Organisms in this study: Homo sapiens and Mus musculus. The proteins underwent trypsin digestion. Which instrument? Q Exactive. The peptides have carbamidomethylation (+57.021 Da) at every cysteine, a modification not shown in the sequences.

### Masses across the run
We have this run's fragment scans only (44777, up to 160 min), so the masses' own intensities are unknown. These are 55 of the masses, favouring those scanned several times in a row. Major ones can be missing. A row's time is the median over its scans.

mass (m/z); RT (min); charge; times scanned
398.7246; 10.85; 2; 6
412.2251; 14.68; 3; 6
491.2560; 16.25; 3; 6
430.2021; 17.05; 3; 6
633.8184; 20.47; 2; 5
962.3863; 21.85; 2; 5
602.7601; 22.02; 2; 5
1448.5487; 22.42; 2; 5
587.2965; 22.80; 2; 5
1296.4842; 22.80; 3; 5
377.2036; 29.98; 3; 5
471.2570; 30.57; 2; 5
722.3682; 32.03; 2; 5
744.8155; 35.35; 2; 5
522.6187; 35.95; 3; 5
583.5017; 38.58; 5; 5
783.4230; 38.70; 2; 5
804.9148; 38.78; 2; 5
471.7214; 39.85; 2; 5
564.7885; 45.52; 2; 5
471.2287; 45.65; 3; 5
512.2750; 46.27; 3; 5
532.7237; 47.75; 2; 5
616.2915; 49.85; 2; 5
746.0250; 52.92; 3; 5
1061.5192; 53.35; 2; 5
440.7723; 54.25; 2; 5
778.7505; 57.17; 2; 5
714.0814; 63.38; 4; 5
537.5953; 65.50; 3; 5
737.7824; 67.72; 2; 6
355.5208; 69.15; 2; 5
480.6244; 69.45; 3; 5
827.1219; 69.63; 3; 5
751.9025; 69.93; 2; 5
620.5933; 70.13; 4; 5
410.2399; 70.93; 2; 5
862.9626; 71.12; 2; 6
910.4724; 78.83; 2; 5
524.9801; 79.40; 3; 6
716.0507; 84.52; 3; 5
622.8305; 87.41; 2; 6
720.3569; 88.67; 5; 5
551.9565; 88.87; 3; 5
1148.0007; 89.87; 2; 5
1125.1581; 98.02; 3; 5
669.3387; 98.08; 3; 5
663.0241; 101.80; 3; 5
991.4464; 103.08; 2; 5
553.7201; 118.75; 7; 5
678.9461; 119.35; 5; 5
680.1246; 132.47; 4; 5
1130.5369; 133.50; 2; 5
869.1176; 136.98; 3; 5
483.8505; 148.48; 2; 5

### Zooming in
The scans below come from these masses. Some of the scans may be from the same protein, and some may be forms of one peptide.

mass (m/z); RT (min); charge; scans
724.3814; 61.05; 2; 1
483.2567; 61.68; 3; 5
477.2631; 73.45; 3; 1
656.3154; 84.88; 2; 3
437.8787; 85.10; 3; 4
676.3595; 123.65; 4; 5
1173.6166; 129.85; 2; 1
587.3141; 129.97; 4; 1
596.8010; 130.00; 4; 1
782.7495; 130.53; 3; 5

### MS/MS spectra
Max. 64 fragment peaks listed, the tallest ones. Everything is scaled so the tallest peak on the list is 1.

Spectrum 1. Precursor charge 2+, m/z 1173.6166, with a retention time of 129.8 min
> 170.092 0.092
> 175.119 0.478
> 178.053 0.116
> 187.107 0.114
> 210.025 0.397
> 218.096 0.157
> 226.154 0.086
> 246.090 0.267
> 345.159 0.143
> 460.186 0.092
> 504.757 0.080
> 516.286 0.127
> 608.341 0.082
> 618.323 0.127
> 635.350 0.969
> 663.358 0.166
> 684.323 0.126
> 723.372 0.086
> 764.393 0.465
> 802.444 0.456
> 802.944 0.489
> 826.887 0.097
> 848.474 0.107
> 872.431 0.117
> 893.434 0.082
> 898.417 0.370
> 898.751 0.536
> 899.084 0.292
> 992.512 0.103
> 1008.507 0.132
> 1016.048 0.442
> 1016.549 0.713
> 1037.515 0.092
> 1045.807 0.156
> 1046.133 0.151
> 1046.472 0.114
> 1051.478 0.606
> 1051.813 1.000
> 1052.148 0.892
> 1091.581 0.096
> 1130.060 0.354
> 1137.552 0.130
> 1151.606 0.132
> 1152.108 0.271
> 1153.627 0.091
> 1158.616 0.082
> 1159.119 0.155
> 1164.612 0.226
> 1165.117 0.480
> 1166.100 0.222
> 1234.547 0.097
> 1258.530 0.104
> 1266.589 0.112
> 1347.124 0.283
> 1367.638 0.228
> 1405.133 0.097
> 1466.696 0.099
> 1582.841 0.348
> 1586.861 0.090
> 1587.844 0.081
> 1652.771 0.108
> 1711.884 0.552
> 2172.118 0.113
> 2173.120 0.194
Putative peptide: SVEGLQEGSVLRVVEEPYTVR
Estimated confidence: fairly confident, 90%
Protein: Clustered mitochondria protein homolog (Cluh, Q5SW19, Mus musculus)
Fragment annotation:
> 170.092 0.092 [none]
> 175.119 0.478 [y1]
> 178.053 0.116 [none]
> 187.107 0.114 [b2]
> 210.025 0.397 [none]
> 218.096 0.157 [none]
> 226.154 0.086 [none]
> 246.090 0.267 [none]
> 345.159 0.143 [none]
> 460.186 0.092 [none]
> 504.757 0.080 [none]
> 516.286 0.127 [none]
> 608.341 0.082 [none]
> 618.323 0.127 [y5-NH3]
> 635.350 0.969 [y5]
> 663.358 0.166 [none]
> 684.323 0.126 [none]
> 723.372 0.086 [none]
> 764.393 0.465 [y6]
> 802.444 0.456 [y14++]
> 802.944 0.489 [y14++ 13C]
> 826.887 0.097 [none]
> 848.474 0.107 [none]
> 872.431 0.117 [none]
> 893.434 0.082 [y7]
> 898.417 0.370 [none]
> 898.751 0.536 [none]
> 899.084 0.292 [none]
> 992.512 0.103 [y8]
> 1008.507 0.132 [none]
> 1016.048 0.442 [y18++]
> 1016.549 0.713 [y18++ 13C]
> 1037.515 0.092 [none]
> 1045.807 0.156 [none]
> 1046.133 0.151 [none]
> 1046.472 0.114 [none]
> 1051.478 0.606 [none]
> 1051.813 1.000 [none]
> 1052.148 0.892 [none]
> 1091.581 0.096 [y9]
> 1130.060 0.354 [none]
> 1137.552 0.130 [none]
> 1151.606 0.132 [none]
> 1152.108 0.271 [none]
> 1153.627 0.091 [none]
> 1158.616 0.082 [none]
> 1159.119 0.155 [none]
> 1164.612 0.226 [parent-H2O++]
> 1165.117 0.480 [parent-H2O++ 13C]
> 1166.100 0.222 [none]
> 1234.547 0.097 [none]
> 1258.530 0.104 [none]
> 1266.589 0.112 [none]
> 1347.124 0.283 [none]
> 1367.638 0.228 [none]
> 1405.133 0.097 [none]
> 1466.696 0.099 [none]
> 1582.841 0.348 [b15]
> 1586.861 0.090 [y14-NH3]
> 1587.844 0.081 [none]
> 1652.771 0.108 [none]
> 1711.884 0.552 [b16]
> 2172.118 0.113 [b20]
> 2173.120 0.194 [b20 13C]

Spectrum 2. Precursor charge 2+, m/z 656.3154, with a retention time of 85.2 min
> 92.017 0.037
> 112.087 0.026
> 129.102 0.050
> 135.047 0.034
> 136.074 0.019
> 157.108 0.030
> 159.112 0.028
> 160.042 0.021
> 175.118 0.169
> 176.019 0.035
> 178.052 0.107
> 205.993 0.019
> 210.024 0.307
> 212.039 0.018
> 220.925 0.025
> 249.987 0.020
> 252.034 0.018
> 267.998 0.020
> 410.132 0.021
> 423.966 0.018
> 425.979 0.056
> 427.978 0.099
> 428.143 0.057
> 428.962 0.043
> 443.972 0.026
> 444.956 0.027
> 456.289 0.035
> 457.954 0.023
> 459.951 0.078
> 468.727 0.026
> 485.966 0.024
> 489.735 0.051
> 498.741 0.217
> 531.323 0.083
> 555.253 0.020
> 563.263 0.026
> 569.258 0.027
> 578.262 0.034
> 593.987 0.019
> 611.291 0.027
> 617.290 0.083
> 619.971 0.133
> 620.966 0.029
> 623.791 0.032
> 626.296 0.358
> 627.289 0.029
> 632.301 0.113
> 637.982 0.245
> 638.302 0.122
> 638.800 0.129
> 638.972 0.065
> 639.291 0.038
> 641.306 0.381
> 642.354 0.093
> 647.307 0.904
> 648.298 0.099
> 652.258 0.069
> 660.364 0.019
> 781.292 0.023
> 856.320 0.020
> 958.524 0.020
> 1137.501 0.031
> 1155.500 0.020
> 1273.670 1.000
Putative peptide: no confident match

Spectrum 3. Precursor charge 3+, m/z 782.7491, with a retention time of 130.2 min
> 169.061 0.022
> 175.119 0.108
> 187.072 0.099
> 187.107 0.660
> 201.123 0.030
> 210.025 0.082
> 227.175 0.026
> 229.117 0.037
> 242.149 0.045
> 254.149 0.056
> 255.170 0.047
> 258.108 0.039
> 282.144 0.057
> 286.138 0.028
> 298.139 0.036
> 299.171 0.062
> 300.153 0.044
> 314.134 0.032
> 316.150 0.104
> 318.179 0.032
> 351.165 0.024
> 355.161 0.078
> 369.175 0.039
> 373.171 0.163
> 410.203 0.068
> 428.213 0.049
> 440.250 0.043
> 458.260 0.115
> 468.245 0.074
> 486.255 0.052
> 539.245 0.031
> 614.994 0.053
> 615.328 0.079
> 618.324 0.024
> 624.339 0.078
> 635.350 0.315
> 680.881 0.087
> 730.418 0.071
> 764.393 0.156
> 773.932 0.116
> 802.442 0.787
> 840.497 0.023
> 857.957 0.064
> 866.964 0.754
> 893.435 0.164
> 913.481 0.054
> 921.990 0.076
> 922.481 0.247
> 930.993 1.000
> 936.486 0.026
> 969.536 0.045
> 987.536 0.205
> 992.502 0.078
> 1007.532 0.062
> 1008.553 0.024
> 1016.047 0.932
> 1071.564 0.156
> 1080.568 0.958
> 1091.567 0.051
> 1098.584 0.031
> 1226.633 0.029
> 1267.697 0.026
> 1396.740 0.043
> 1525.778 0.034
Same neutral mass as scan 1, at another charge and at about the same time. Recurring here: scan 1's y1, y5, y6, y7, y8, y9, y14++ and y18++.
Putative peptide: SVEGLQEGSVLRVVEEPYTVR
Estimated confidence: confident, 99%
Protein: Clustered mitochondria protein homolog (Cluh, Q5SW19, Mus musculus)
Fragment annotation:
> 169.061 0.022 [int(EG-H2O)]
> 175.119 0.108 [y1]
> 187.072 0.099 [int(EG)]
> 187.107 0.660 [b2]
> 201.123 0.030 [int(TV)]
> 210.025 0.082 [none]
> 227.175 0.026 [none]
> 229.117 0.037 [int(VE)]
> 242.149 0.045 [int(LQ)]
> 254.149 0.056 [none]
> 255.170 0.047 [none]
> 258.108 0.039 [int(QE)]
> 282.144 0.057 [int(EGL-H2O)]
> 286.138 0.028 [int(VEG)]
> 298.139 0.036 [b3-H2O]
> 299.171 0.062 [int(GLQ)]
> 300.153 0.044 [int(EGL)]
> 314.134 0.032 [none]
> 316.150 0.104 [b3]
> 318.179 0.032 [y5++]
> 351.165 0.024 [none]
> 355.161 0.078 [b4-H2O]
> 369.175 0.039 [none]
> 373.171 0.163 [b4]
> 410.203 0.068 [none]
> 428.213 0.049 [int(EGLQ)]
> 440.250 0.043 [none]
> 458.260 0.115 [a5]
> 468.245 0.074 [b5-H2O]
> 486.255 0.052 [b5]
> 539.245 0.031 [none]
> 614.994 0.053 [none]
> 615.328 0.079 [y10-H2O++]
> 618.324 0.024 [y5-NH3]
> 624.339 0.078 [y10++]
> 635.350 0.315 [y5]
> 680.881 0.087 [y11++]
> 730.418 0.071 [y12++]
> 764.393 0.156 [y6]
> 773.932 0.116 [y13++]
> 802.442 0.787 [y14++]
> 840.497 0.023 [none]
> 857.957 0.064 [y15-H2O++]
> 866.964 0.754 [y15++]
> 893.435 0.164 [y7]
> 913.481 0.054 [none]
> 921.990 0.076 [y16-H2O++]
> 922.481 0.247 [y16-NH3++]
> 930.993 1.000 [y16++]
> 936.486 0.026 [none]
> 969.536 0.045 [none]
> 987.536 0.205 [y17++]
> 992.502 0.078 [y8]
> 1007.532 0.062 [y18-NH3++]
> 1008.553 0.024 [none]
> 1016.047 0.932 [y18++]
> 1071.564 0.156 [y19-H2O++]
> 1080.568 0.958 [y19++]
> 1091.567 0.051 [y9]
> 1098.584 0.031 [none]
> 1226.633 0.029 [none]
> 1267.697 0.026 [none]
> 1396.740 0.043 [none]
> 1525.778 0.034 [none]

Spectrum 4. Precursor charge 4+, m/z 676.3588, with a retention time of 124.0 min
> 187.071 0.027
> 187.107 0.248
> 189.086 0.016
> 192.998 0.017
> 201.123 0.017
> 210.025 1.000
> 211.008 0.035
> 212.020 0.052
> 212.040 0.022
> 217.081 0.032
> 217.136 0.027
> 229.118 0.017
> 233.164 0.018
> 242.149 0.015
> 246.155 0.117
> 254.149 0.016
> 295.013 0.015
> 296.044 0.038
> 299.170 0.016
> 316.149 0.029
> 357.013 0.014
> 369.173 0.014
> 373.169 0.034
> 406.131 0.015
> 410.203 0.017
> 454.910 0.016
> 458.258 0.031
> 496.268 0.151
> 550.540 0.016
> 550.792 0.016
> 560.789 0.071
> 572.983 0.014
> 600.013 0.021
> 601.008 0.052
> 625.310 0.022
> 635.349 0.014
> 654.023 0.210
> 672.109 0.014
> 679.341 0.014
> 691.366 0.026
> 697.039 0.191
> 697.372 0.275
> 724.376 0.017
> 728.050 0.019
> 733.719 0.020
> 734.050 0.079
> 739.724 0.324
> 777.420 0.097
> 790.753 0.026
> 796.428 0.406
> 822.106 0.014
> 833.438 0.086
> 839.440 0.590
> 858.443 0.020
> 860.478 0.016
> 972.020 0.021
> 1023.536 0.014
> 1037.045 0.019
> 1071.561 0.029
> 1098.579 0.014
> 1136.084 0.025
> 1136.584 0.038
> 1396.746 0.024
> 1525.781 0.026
Relative to scan 3, the neutral mass is about 356.18 Da heavier. Shared peaks include that scan's b2, b3 and b4. Moved by the same mass, divided by the ion's charge: that scan's y5++ to 496.268 (y8++ here).
Putative peptide: SVEGLQEGSVLRVVEEPYTVREAR
Estimated confidence: confident, 99%
Protein: Clustered mitochondria protein homolog (Cluh, Q5SW19, Mus musculus)
Fragment annotation:
> 187.071 0.027 [int(EG)]
> 187.107 0.248 [b2]
> 189.086 0.016 [none]
> 192.998 0.017 [none]
> 201.123 0.017 [int(TV)]
> 210.025 1.000 [none]
> 211.008 0.035 [none]
> 212.020 0.052 [none]
> 212.040 0.022 [none]
> 217.081 0.032 [none]
> 217.136 0.027 [none]
> 229.118 0.017 [int(VE)]
> 233.164 0.018 [none]
> 242.149 0.015 [int(LQ)]
> 246.155 0.117 [y2]
> 254.149 0.016 [none]
> 295.013 0.015 [none]
> 296.044 0.038 [none]
> 299.170 0.016 [int(GLQ)]
> 316.149 0.029 [b3]
> 357.013 0.014 [none]
> 369.173 0.014 [none]
> 373.169 0.034 [b4]
> 406.131 0.015 [none]
> 410.203 0.017 [none]
> 454.910 0.016 [none]
> 458.258 0.031 [none]
> 496.268 0.151 [y8++]
> 550.540 0.016 [none]
> 550.792 0.016 [none]
> 560.789 0.071 [y9++]
> 572.983 0.014 [y14+++]
> 600.013 0.021 [none]
> 601.008 0.052 [none]
> 625.310 0.022 [y10++]
> 635.349 0.014 [none]
> 654.023 0.210 [y17+++]
> 672.109 0.014 [none]
> 679.341 0.014 [none]
> 691.366 0.026 [none]
> 697.039 0.191 [y18+++]
> 697.372 0.275 [y18+++ 13C]
> 724.376 0.017 [y12++]
> 728.050 0.019 [none]
> 733.719 0.020 [none]
> 734.050 0.079 [none]
> 739.724 0.324 [y19+++]
> 777.420 0.097 [y20+++]
> 790.753 0.026 [none]
> 796.428 0.406 [y21+++]
> 822.106 0.014 [none]
> 833.438 0.086 [none]
> 839.440 0.590 [y22+++]
> 858.443 0.020 [none]
> 860.478 0.016 [none]
> 972.020 0.021 [y17-NH3++]
> 1023.536 0.014 [none]
> 1037.045 0.019 [none]
> 1071.561 0.029 [none]
> 1098.579 0.014 [none]
> 1136.084 0.025 [none]
> 1136.584 0.038 [none]
> 1396.746 0.024 [none]
> 1525.781 0.026 [none]

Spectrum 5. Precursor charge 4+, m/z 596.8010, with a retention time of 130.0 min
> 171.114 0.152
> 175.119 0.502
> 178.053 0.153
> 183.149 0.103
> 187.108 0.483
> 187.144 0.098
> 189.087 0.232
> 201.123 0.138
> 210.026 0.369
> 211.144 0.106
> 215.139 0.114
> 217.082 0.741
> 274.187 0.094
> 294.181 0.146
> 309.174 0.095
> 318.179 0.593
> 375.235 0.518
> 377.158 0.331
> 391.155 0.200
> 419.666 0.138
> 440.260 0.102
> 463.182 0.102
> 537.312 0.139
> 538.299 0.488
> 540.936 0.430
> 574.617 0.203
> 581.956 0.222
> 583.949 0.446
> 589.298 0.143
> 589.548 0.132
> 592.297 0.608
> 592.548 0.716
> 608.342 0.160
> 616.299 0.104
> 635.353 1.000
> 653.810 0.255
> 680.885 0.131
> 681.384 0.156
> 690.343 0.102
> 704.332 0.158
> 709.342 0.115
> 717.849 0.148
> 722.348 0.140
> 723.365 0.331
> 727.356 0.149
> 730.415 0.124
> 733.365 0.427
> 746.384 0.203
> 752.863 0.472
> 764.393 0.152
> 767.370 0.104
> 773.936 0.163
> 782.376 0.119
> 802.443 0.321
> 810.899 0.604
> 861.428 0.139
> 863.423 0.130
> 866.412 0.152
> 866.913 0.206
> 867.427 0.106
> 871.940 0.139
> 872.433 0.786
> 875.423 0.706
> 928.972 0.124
Compared with scan 3, the neutral mass is about 37.95 Da heavier. Recurring here: that scan's y1, y5, y5++, y6, y11++, y12++, y13++ and y14++.
Putative peptide: SVEGLQEGSVLRVVEEPYTVR plus a potassium ion in place of a proton (+37.956 Da), site not determined
Estimated confidence: fairly confident, 90%
Protein: Clustered mitochondria protein homolog (Cluh, Q5SW19, Mus musculus)
Fragment annotation:
> 171.114 0.152 [int(GL)]
> 175.119 0.502 [y1]
> 178.053 0.153 [none]
> 183.149 0.103 [none]
> 187.108 0.483 [b2]
> 187.144 0.098 [none]
> 189.087 0.232 [none]
> 201.123 0.138 [int(TV)]
> 210.026 0.369 [none]
> 211.144 0.106 [none]
> 215.139 0.114 [none]
> 217.082 0.741 [none]
> 274.187 0.094 [y2]
> 294.181 0.146 [none]
> 309.174 0.095 [y5-H2O++]
> 318.179 0.593 [y5++]
> 375.235 0.518 [y3]
> 377.158 0.331 [none]
> 391.155 0.200 [none]
> 419.666 0.138 [none]
> 440.260 0.102 [none]
> 463.182 0.102 [none]
> 537.312 0.139 [none]
> 538.299 0.488 [y4]
> 540.936 0.430 [none]
> 574.617 0.203 [none]
> 581.956 0.222 [none]
> 583.949 0.446 [none]
> 589.298 0.143 [none]
> 589.548 0.132 [none]
> 592.297 0.608 [parent-H2O++++]
> 592.548 0.716 [parent-NH3++++]
> 608.342 0.160 [none]
> 616.299 0.104 [none]
> 635.353 1.000 [y5]
> 653.810 0.255 [none]
> 680.885 0.131 [y11++]
> 681.384 0.156 [y11++ 13C]
> 690.343 0.102 [none]
> 704.332 0.158 [none]
> 709.342 0.115 [none]
> 717.849 0.148 [none]
> 722.348 0.140 [none]
> 723.365 0.331 [none]
> 727.356 0.149 [none]
> 730.415 0.124 [y12++]
> 733.365 0.427 [y19+++]
> 746.384 0.203 [b14++]
> 752.863 0.472 [none]
> 764.393 0.152 [y6]
> 767.370 0.104 [none]
> 773.936 0.163 [y13++]
> 782.376 0.119 [none]
> 802.443 0.321 [y14++]
> 810.899 0.604 [b15++]
> 861.428 0.139 [none]
> 863.423 0.130 [none]
> 866.412 0.152 [b16-H2O++]
> 866.913 0.206 [b16-NH3++]
> 867.427 0.106 [none]
> 871.940 0.139 [none]
> 872.433 0.786 [none]
> 875.423 0.706 [b16++]
> 928.972 0.124 [none]

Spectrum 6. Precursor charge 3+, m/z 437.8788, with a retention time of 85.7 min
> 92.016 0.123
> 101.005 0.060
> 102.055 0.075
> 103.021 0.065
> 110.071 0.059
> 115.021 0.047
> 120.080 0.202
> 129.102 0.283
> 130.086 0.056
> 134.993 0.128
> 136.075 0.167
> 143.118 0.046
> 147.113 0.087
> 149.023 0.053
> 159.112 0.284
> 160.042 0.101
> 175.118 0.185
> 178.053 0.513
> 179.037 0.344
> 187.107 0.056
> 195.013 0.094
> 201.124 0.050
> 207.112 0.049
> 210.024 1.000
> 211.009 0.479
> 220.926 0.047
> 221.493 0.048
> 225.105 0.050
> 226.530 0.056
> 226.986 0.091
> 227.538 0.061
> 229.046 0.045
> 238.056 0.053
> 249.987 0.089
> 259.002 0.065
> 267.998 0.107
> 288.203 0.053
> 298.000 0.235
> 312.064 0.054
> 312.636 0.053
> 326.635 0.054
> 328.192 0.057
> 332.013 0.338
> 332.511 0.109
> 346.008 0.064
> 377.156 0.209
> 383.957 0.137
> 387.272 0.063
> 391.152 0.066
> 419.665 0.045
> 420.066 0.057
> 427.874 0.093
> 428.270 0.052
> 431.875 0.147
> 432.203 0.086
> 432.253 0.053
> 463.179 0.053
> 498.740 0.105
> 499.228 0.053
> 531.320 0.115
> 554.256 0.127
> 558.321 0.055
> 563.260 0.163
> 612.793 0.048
Relative to scan 1, the neutral mass is about 1034.60 Da lighter. The peaks in common include that scan's b2 and y1. Moved by the same mass, divided by the ion's charge: that scan's y18++ to 498.740 (y9++ here).
Putative peptide: SVEGLQEGSVLR with a calcium ion in place of two protons (+37.947 Da); the site is not settled
Estimated confidence: leaning, 75%
Other contenders: something else, doubtful, 25%
Protein: Clustered mitochondria protein homolog (Cluh, Q5SW19, Mus musculus), if the peptide is right
Fragment annotation:
> 92.016 0.123 [none]
> 101.005 0.060 [none]
> 102.055 0.075 [E immonium]
> 103.021 0.065 [none]
> 110.071 0.059 [none]
> 115.021 0.047 [none]
> 120.080 0.202 [none]
> 129.102 0.283 [none]
> 130.086 0.056 [none]
> 134.993 0.128 [none]
> 136.075 0.167 [none]
> 143.118 0.046 [none]
> 147.113 0.087 [none]
> 149.023 0.053 [none]
> 159.112 0.284 [a2]
> 160.042 0.101 [none]
> 175.118 0.185 [y1]
> 178.053 0.513 [none]
> 179.037 0.344 [none]
> 187.107 0.056 [b2]
> 195.013 0.094 [none]
> 201.124 0.050 [none]
> 207.112 0.049 [none]
> 210.024 1.000 [none]
> 211.009 0.479 [none]
> 220.926 0.047 [none]
> 221.493 0.048 [none]
> 225.105 0.050 [none]
> 226.530 0.056 [none]
> 226.986 0.091 [none]
> 227.538 0.061 [none]
> 229.046 0.045 [none]
> 238.056 0.053 [none]
> 249.987 0.089 [none]
> 259.002 0.065 [none]
> 267.998 0.107 [none]
> 288.203 0.053 [y2]
> 298.000 0.235 [none]
> 312.064 0.054 [none]
> 312.636 0.053 [none]
> 326.635 0.054 [none]
> 328.192 0.057 [none]
> 332.013 0.338 [none]
> 332.511 0.109 [none]
> 346.008 0.064 [none]
> 377.156 0.209 [none]
> 383.957 0.137 [none]
> 387.272 0.063 [y3]
> 391.152 0.066 [none]
> 419.665 0.045 [none]
> 420.066 0.057 [none]
> 427.874 0.093 [none]
> 428.270 0.052 [none]
> 431.875 0.147 [parent-H2O+++]
> 432.203 0.086 [parent-NH3+++]
> 432.253 0.053 [none]
> 463.179 0.053 [none]
> 498.740 0.105 [y9++]
> 499.228 0.053 [none]
> 531.320 0.115 [y5]
> 554.256 0.127 [y10-H2O++]
> 558.321 0.055 [none]
> 563.260 0.163 [y10++]
> 612.793 0.048 [y11++]

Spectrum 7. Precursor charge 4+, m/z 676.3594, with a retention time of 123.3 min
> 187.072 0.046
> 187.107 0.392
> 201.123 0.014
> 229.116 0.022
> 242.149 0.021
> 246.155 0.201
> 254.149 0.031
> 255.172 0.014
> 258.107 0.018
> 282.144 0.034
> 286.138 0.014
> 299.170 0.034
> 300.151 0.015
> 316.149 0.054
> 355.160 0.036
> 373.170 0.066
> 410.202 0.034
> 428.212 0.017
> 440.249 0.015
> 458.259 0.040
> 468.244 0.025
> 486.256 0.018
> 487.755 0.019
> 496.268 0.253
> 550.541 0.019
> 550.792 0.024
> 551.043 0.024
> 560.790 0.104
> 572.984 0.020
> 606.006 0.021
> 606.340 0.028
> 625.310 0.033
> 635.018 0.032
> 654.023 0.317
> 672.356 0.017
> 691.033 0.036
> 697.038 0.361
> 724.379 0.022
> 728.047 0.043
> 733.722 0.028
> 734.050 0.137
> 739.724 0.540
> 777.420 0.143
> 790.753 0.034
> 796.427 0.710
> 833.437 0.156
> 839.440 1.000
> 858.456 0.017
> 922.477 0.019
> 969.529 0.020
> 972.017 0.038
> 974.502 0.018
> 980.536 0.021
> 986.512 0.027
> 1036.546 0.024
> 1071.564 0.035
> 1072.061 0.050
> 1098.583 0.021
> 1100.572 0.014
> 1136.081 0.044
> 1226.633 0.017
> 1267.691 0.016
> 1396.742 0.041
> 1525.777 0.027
The same precursor as scan 4. Recurring here: that scan's y12++, y14+++, y17+++, y18+++, y19+++, y20+++, y21+++ and y22+++.
Putative peptide: SVEGLQEGSVLRVVEEPYTVREAR
Estimated confidence: confident, 99%
Protein: Clustered mitochondria protein homolog (Cluh, Q5SW19, Mus musculus)
Fragment annotation:
> 187.072 0.046 [int(EG)]
> 187.107 0.392 [b2]
> 201.123 0.014 [int(TV)]
> 229.116 0.022 [int(VE)]
> 242.149 0.021 [int(LQ)]
> 246.155 0.201 [y2]
> 254.149 0.031 [none]
> 255.172 0.014 [none]
> 258.107 0.018 [int(QE)]
> 282.144 0.034 [none]
> 286.138 0.014 [int(VEG)]
> 299.170 0.034 [int(GLQ)]
> 300.151 0.015 [none]
> 316.149 0.054 [b3]
> 355.160 0.036 [b4-H2O]
> 373.170 0.066 [b4]
> 410.202 0.034 [none]
> 428.212 0.017 [int(EGLQ)]
> 440.249 0.015 [none]
> 458.259 0.040 [a5]
> 468.244 0.025 [b5-H2O]
> 486.256 0.018 [b5]
> 487.755 0.019 [y8-NH3++]
> 496.268 0.253 [y8++]
> 550.541 0.019 [none]
> 550.792 0.024 [none]
> 551.043 0.024 [none]
> 560.790 0.104 [y9++]
> 572.984 0.020 [y14+++]
> 606.006 0.021 [y15+++]
> 606.340 0.028 [y15+++ 13C]
> 625.310 0.033 [y10++]
> 635.018 0.032 [y16+++]
> 654.023 0.317 [y17+++]
> 672.356 0.017 [none]
> 691.033 0.036 [none]
> 697.038 0.361 [y18+++]
> 724.379 0.022 [y12++]
> 728.047 0.043 [none]
> 733.722 0.028 [none]
> 734.050 0.137 [none]
> 739.724 0.540 [y19+++]
> 777.420 0.143 [y20+++]
> 790.753 0.034 [none]
> 796.427 0.710 [y21+++]
> 833.437 0.156 [none]
> 839.440 1.000 [y22+++]
> 858.456 0.017 [none]
> 922.477 0.019 [none]
> 969.529 0.020 [none]
> 972.017 0.038 [y17-NH3++]
> 974.502 0.018 [y8-NH3]
> 980.536 0.021 [y17++]
> 986.512 0.027 [none]
> 1036.546 0.024 [y18-NH3++]
> 1071.564 0.035 [none]
> 1072.061 0.050 [none]
> 1098.583 0.021 [none]
> 1100.572 0.014 [y19-NH3++]
> 1136.081 0.044 [none]
> 1226.633 0.017 [none]
> 1267.691 0.016 [none]
> 1396.742 0.041 [none]
> 1525.777 0.027 [none]

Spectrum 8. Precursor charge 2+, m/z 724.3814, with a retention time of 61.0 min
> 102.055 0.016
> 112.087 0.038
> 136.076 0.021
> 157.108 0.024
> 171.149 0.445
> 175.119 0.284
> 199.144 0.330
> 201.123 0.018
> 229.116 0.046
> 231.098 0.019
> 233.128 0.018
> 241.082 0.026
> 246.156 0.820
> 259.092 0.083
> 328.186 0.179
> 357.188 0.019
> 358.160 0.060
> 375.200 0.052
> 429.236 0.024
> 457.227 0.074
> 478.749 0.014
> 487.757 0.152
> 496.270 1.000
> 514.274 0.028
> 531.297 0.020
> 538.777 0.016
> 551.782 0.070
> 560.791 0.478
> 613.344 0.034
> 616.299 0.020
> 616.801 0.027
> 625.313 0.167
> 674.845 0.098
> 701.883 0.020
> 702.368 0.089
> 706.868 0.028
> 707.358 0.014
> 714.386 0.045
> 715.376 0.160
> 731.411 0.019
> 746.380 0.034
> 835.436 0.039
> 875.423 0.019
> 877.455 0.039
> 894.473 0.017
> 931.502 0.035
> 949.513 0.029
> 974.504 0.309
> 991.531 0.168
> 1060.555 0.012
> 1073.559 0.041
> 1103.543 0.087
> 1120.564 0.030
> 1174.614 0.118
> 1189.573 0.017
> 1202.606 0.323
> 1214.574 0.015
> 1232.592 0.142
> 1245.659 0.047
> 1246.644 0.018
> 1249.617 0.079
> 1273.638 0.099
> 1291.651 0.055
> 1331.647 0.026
Relative to scan 4, this peptide measures about 1254.66 Da lighter. Shared peaks include that scan's y2, y8++, y9++ and y10++.
Putative peptide: VVEEPYTVREAR
Estimated confidence: confident, 99%
Protein: Clustered mitochondria protein homolog (Cluh, Q5SW19, Mus musculus)
Fragment annotation:
> 102.055 0.016 [E immonium]
> 112.087 0.038 [R-NH3 immonium]
> 136.076 0.021 [Y immonium]
> 157.108 0.024 [y1-H2O]
> 171.149 0.445 [a2]
> 175.119 0.284 [y1]
> 199.144 0.330 [b2]
> 201.123 0.018 [int(TV)]
> 229.116 0.046 [int(VE)]
> 231.098 0.019 [int(EE-CO)]
> 233.128 0.018 [none]
> 241.082 0.026 [int(EE-H2O)]
> 246.156 0.820 [y2]
> 259.092 0.083 [int(EE)]
> 328.186 0.179 [b3]
> 357.188 0.019 [y3-H2O]
> 358.160 0.060 [int(VEE)]
> 375.200 0.052 [y3]
> 429.236 0.024 [a4]
> 457.227 0.074 [b4]
> 478.749 0.014 [none]
> 487.757 0.152 [y8-NH3++]
> 496.270 1.000 [y8++]
> 514.274 0.028 [y4-NH3]
> 531.297 0.020 [y4]
> 538.777 0.016 [none]
> 551.782 0.070 [y9-H2O++]
> 560.791 0.478 [y9++]
> 613.344 0.034 [y5-NH3]
> 616.299 0.020 [y10-H2O++]
> 616.801 0.027 [y10-NH3++]
> 625.313 0.167 [y10++]
> 674.845 0.098 [y11++]
> 701.883 0.020 [none]
> 702.368 0.089 [none]
> 706.868 0.028 [none]
> 707.358 0.014 [none]
> 714.386 0.045 [y6-NH3]
> 715.376 0.160 [parent-H2O++]
> 731.411 0.019 [y6]
> 746.380 0.034 [int(PYTVRE)]
> 835.436 0.039 [none]
> 875.423 0.019 [none]
> 877.455 0.039 [y7-NH3]
> 894.473 0.017 [y7]
> 931.502 0.035 [none]
> 949.513 0.029 [none]
> 974.504 0.309 [y8-NH3]
> 991.531 0.168 [y8]
> 1060.555 0.012 [none]
> 1073.559 0.041 [b9]
> 1103.543 0.087 [y9-NH3]
> 1120.564 0.030 [y9]
> 1174.614 0.118 [a10]
> 1189.573 0.017 [none]
> 1202.606 0.323 [b10]
> 1214.574 0.015 [none]
> 1232.592 0.142 [y10-NH3]
> 1245.659 0.047 [none]
> 1246.644 0.018 [none]
> 1249.617 0.079 [y10]
> 1273.638 0.099 [b11]
> 1291.651 0.055 [none]
> 1331.647 0.026 [y11-NH3]

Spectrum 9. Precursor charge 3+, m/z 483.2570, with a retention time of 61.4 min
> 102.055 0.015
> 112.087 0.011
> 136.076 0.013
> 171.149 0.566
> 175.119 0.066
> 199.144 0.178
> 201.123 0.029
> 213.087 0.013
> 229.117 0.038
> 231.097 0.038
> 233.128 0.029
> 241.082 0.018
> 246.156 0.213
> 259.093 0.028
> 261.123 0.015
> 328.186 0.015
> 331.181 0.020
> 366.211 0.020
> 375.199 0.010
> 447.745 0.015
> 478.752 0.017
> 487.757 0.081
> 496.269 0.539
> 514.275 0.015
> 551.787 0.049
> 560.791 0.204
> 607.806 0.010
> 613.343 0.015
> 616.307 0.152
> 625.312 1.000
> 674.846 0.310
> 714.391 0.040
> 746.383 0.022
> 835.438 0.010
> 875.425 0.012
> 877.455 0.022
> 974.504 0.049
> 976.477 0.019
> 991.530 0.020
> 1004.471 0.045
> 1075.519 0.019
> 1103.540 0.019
Same neutral mass as scan 8, in a different charge state and at about the same time. The peaks in common include scan 8's y1, y2, y3, y8, y8++, y9++, y10++ and y11++.
Putative peptide: VVEEPYTVREAR
Estimated confidence: confident, 99%
Protein: Clustered mitochondria protein homolog (Cluh, Q5SW19, Mus musculus)
Fragment annotation:
> 102.055 0.015 [E immonium]
> 112.087 0.011 [R-NH3 immonium]
> 136.076 0.013 [Y immonium]
> 171.149 0.566 [a2]
> 175.119 0.066 [y1]
> 199.144 0.178 [b2]
> 201.123 0.029 [int(TV)]
> 213.087 0.013 [none]
> 229.117 0.038 [int(VE)]
> 231.097 0.038 [int(EE-CO)]
> 233.128 0.029 [int(PY-CO)]
> 241.082 0.018 [int(EE-H2O)]
> 246.156 0.213 [y2]
> 259.093 0.028 [int(EE)]
> 261.123 0.015 [int(PY)]
> 328.186 0.015 [b3]
> 331.181 0.020 [none]
> 366.211 0.020 [y6++]
> 375.199 0.010 [y3]
> 447.745 0.015 [y7++]
> 478.752 0.017 [none]
> 487.757 0.081 [y8-NH3++]
> 496.269 0.539 [y8++]
> 514.275 0.015 [y4-NH3]
> 551.787 0.049 [y9-H2O++]
> 560.791 0.204 [y9++]
> 607.806 0.010 [none]
> 613.343 0.015 [y5-NH3]
> 616.307 0.152 [y10-H2O++]
> 625.312 1.000 [y10++]
> 674.846 0.310 [y11++]
> 714.391 0.040 [y6-NH3]
> 746.383 0.022 [int(PYTVRE)]
> 835.438 0.010 [none]
> 875.425 0.012 [none]
> 877.455 0.022 [y7-NH3]
> 974.504 0.049 [y8-NH3]
> 976.477 0.019 [none]
> 991.530 0.020 [y8]
> 1004.471 0.045 [none]
> 1075.519 0.019 [none]
> 1103.540 0.019 [y9-NH3]

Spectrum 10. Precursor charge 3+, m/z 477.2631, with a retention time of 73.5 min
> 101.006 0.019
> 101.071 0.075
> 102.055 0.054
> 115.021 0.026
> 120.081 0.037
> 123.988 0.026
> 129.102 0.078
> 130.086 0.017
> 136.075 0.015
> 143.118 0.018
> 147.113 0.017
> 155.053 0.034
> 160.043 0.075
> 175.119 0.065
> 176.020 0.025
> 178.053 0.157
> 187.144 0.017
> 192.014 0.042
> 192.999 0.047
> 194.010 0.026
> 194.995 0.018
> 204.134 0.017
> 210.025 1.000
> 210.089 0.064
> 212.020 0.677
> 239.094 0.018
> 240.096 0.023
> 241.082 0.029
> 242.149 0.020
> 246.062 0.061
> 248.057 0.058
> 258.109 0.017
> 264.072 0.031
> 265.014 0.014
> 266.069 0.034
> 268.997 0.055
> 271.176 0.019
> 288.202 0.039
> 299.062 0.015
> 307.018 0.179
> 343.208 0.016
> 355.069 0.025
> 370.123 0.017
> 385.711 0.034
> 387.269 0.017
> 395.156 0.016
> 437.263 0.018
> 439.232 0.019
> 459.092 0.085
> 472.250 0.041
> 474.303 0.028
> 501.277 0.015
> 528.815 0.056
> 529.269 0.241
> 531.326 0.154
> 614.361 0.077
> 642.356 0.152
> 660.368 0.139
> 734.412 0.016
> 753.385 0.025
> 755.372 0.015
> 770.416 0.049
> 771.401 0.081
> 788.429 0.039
Putative peptide: RSVEGLQEGSVLR
Estimated confidence: confident, 99%
Protein: Clustered mitochondria protein homolog (Cluh, Q5SW19, Mus musculus)
Fragment annotation:
> 101.006 0.019 [none]
> 101.071 0.075 [Q immonium]
> 102.055 0.054 [E immonium]
> 115.021 0.026 [none]
> 120.081 0.037 [none]
> 123.988 0.026 [none]
> 129.102 0.078 [none]
> 130.086 0.017 [none]
> 136.075 0.015 [none]
> 143.118 0.018 [none]
> 147.113 0.017 [none]
> 155.053 0.034 [none]
> 160.043 0.075 [none]
> 175.119 0.065 [y1]
> 176.020 0.025 [none]
> 178.053 0.157 [none]
> 187.144 0.017 [none]
> 192.014 0.042 [none]
> 192.999 0.047 [none]
> 194.010 0.026 [none]
> 194.995 0.018 [none]
> 204.134 0.017 [none]
> 210.025 1.000 [none]
> 210.089 0.064 [none]
> 212.020 0.677 [none]
> 239.094 0.018 [none]
> 240.096 0.023 [none]
> 241.082 0.029 [none]
> 242.149 0.020 [none]
> 246.062 0.061 [none]
> 248.057 0.058 [none]
> 258.109 0.017 [none]
> 264.072 0.031 [none]
> 265.014 0.014 [none]
> 266.069 0.034 [none]
> 268.997 0.055 [none]
> 271.176 0.019 [y2-NH3]
> 288.202 0.039 [y2]
> 299.062 0.015 [none]
> 307.018 0.179 [none]
> 343.208 0.016 [b3]
> 355.069 0.025 [none]
> 370.123 0.017 [none]
> 385.711 0.034 [b7++]
> 387.269 0.017 [y3]
> 395.156 0.016 [none]
> 437.263 0.018 [none]
> 439.232 0.019 [none]
> 459.092 0.085 [none]
> 472.250 0.041 [b4]
> 474.303 0.028 [y4]
> 501.277 0.015 [a5]
> 528.815 0.056 [none]
> 529.269 0.241 [b5]
> 531.326 0.154 [y5]
> 614.361 0.077 [a6]
> 642.356 0.152 [b6]
> 660.368 0.139 [y6]
> 734.412 0.016 [none]
> 753.385 0.025 [b7-NH3]
> 755.372 0.015 [none]
> 770.416 0.049 [b7]
> 771.401 0.081 [y7-NH3]
> 788.429 0.039 [y7]

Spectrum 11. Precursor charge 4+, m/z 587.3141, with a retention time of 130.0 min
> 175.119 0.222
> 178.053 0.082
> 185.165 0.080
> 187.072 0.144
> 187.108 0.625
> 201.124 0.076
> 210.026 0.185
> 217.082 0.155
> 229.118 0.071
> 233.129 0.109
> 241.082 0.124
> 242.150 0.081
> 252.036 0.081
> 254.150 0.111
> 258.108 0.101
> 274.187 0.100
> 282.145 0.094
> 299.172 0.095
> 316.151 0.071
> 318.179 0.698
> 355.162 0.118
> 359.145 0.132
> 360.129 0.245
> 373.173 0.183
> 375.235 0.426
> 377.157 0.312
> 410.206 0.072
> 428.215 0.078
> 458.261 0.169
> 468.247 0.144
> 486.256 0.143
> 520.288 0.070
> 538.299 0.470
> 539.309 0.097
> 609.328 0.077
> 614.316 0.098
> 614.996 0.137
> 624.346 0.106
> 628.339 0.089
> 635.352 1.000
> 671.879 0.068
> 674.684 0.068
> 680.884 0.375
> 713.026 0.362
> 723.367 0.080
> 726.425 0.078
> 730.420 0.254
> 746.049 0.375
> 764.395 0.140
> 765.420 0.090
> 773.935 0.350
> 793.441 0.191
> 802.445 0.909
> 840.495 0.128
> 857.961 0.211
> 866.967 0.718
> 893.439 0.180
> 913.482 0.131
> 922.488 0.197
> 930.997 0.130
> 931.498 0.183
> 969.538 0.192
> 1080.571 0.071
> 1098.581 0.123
The same neutral mass as scan 3, in a different charge state and at about the same time. The peaks in common include scan 3's y10++, y11++, y12++, y13++, y14++, y15++, y16++ and y19++.
Putative peptide: SVEGLQEGSVLRVVEEPYTVR
Estimated confidence: confident, 99%
Protein: Clustered mitochondria protein homolog (Cluh, Q5SW19, Mus musculus)
Fragment annotation:
> 175.119 0.222 [y1]
> 178.053 0.082 [none]
> 185.165 0.080 [none]
> 187.072 0.144 [int(EG)]
> 187.108 0.625 [b2]
> 201.124 0.076 [int(TV)]
> 210.026 0.185 [none]
> 217.082 0.155 [none]
> 229.118 0.071 [int(VE)]
> 233.129 0.109 [none]
> 241.082 0.124 [none]
> 242.150 0.081 [int(LQ)]
> 252.036 0.081 [none]
> 254.150 0.111 [none]
> 258.108 0.101 [int(QE)]
> 274.187 0.100 [y2]
> 282.145 0.094 [none]
> 299.172 0.095 [int(GLQ)]
> 316.151 0.071 [b3]
> 318.179 0.698 [y5++]
> 355.162 0.118 [b4-H2O]
> 359.145 0.132 [none]
> 360.129 0.245 [none]
> 373.173 0.183 [b4]
> 375.235 0.426 [y3]
> 377.157 0.312 [none]
> 410.206 0.072 [none]
> 428.215 0.078 [int(EGLQ)]
> 458.261 0.169 [a5]
> 468.247 0.144 [b5-H2O]
> 486.256 0.143 [b5]
> 520.288 0.070 [y4-H2O]
> 538.299 0.470 [y4]
> 539.309 0.097 [none]
> 609.328 0.077 [none]
> 614.316 0.098 [b6]
> 614.996 0.137 [none]
> 624.346 0.106 [y10++]
> 628.339 0.089 [b12++]
> 635.352 1.000 [y5]
> 671.879 0.068 [y11-H2O++]
> 674.684 0.068 [none]
> 680.884 0.375 [y11++]
> 713.026 0.362 [none]
> 723.367 0.080 [none]
> 726.425 0.078 [none]
> 730.420 0.254 [y12++]
> 746.049 0.375 [none]
> 764.395 0.140 [y6]
> 765.420 0.090 [y13-NH3++]
> 773.935 0.350 [y13++]
> 793.441 0.191 [y14-H2O++]
> 802.445 0.909 [y14++]
> 840.495 0.128 [none]
> 857.961 0.211 [y15-H2O++]
> 866.967 0.718 [y15++]
> 893.439 0.180 [y7]
> 913.482 0.131 [none]
> 922.488 0.197 [y16-NH3++]
> 930.997 0.130 [y16++]
> 931.498 0.183 [y16++ 13C]
> 969.538 0.192 [none]
> 1080.571 0.071 [y19++]
> 1098.581 0.123 [none]

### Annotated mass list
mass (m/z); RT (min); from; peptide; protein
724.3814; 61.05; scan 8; VVEEPYTVREAR; Cluh
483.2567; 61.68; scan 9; VVEEPYTVREAR; Cluh
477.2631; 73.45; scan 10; RSVEGLQEGSVLR; Cluh
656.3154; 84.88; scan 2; no label; -
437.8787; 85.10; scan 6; SVEGLQEGSVLR, carrying a calcium ion in place of two protons (+37.947 Da) at an undetermined site (uncertain); Cluh, if the peptide is right
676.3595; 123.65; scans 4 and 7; SVEGLQEGSVLRVVEEPYTVREAR; Cluh
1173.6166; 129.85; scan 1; SVEGLQEGSVLRVVEEPYTVR; Cluh
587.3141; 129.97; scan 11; SVEGLQEGSVLRVVEEPYTVR; Cluh
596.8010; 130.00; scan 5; SVEGLQEGSVLRVVEEPYTVR with a potassium ion in place of a proton (+37.956 Da) (unlocalised); Cluh
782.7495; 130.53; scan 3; SVEGLQEGSVLRVVEEPYTVR; Cluh

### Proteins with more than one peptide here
- Scans 1, 3, 4, 5, 7, 8, 9, 10 and 11: 4 peptides of Clustered mitochondria protein homolog (Cluh, Q5SW19, Mus musculus). These scans cover residues 105-129 of its 1315 residues. Scan 6 may belong here too.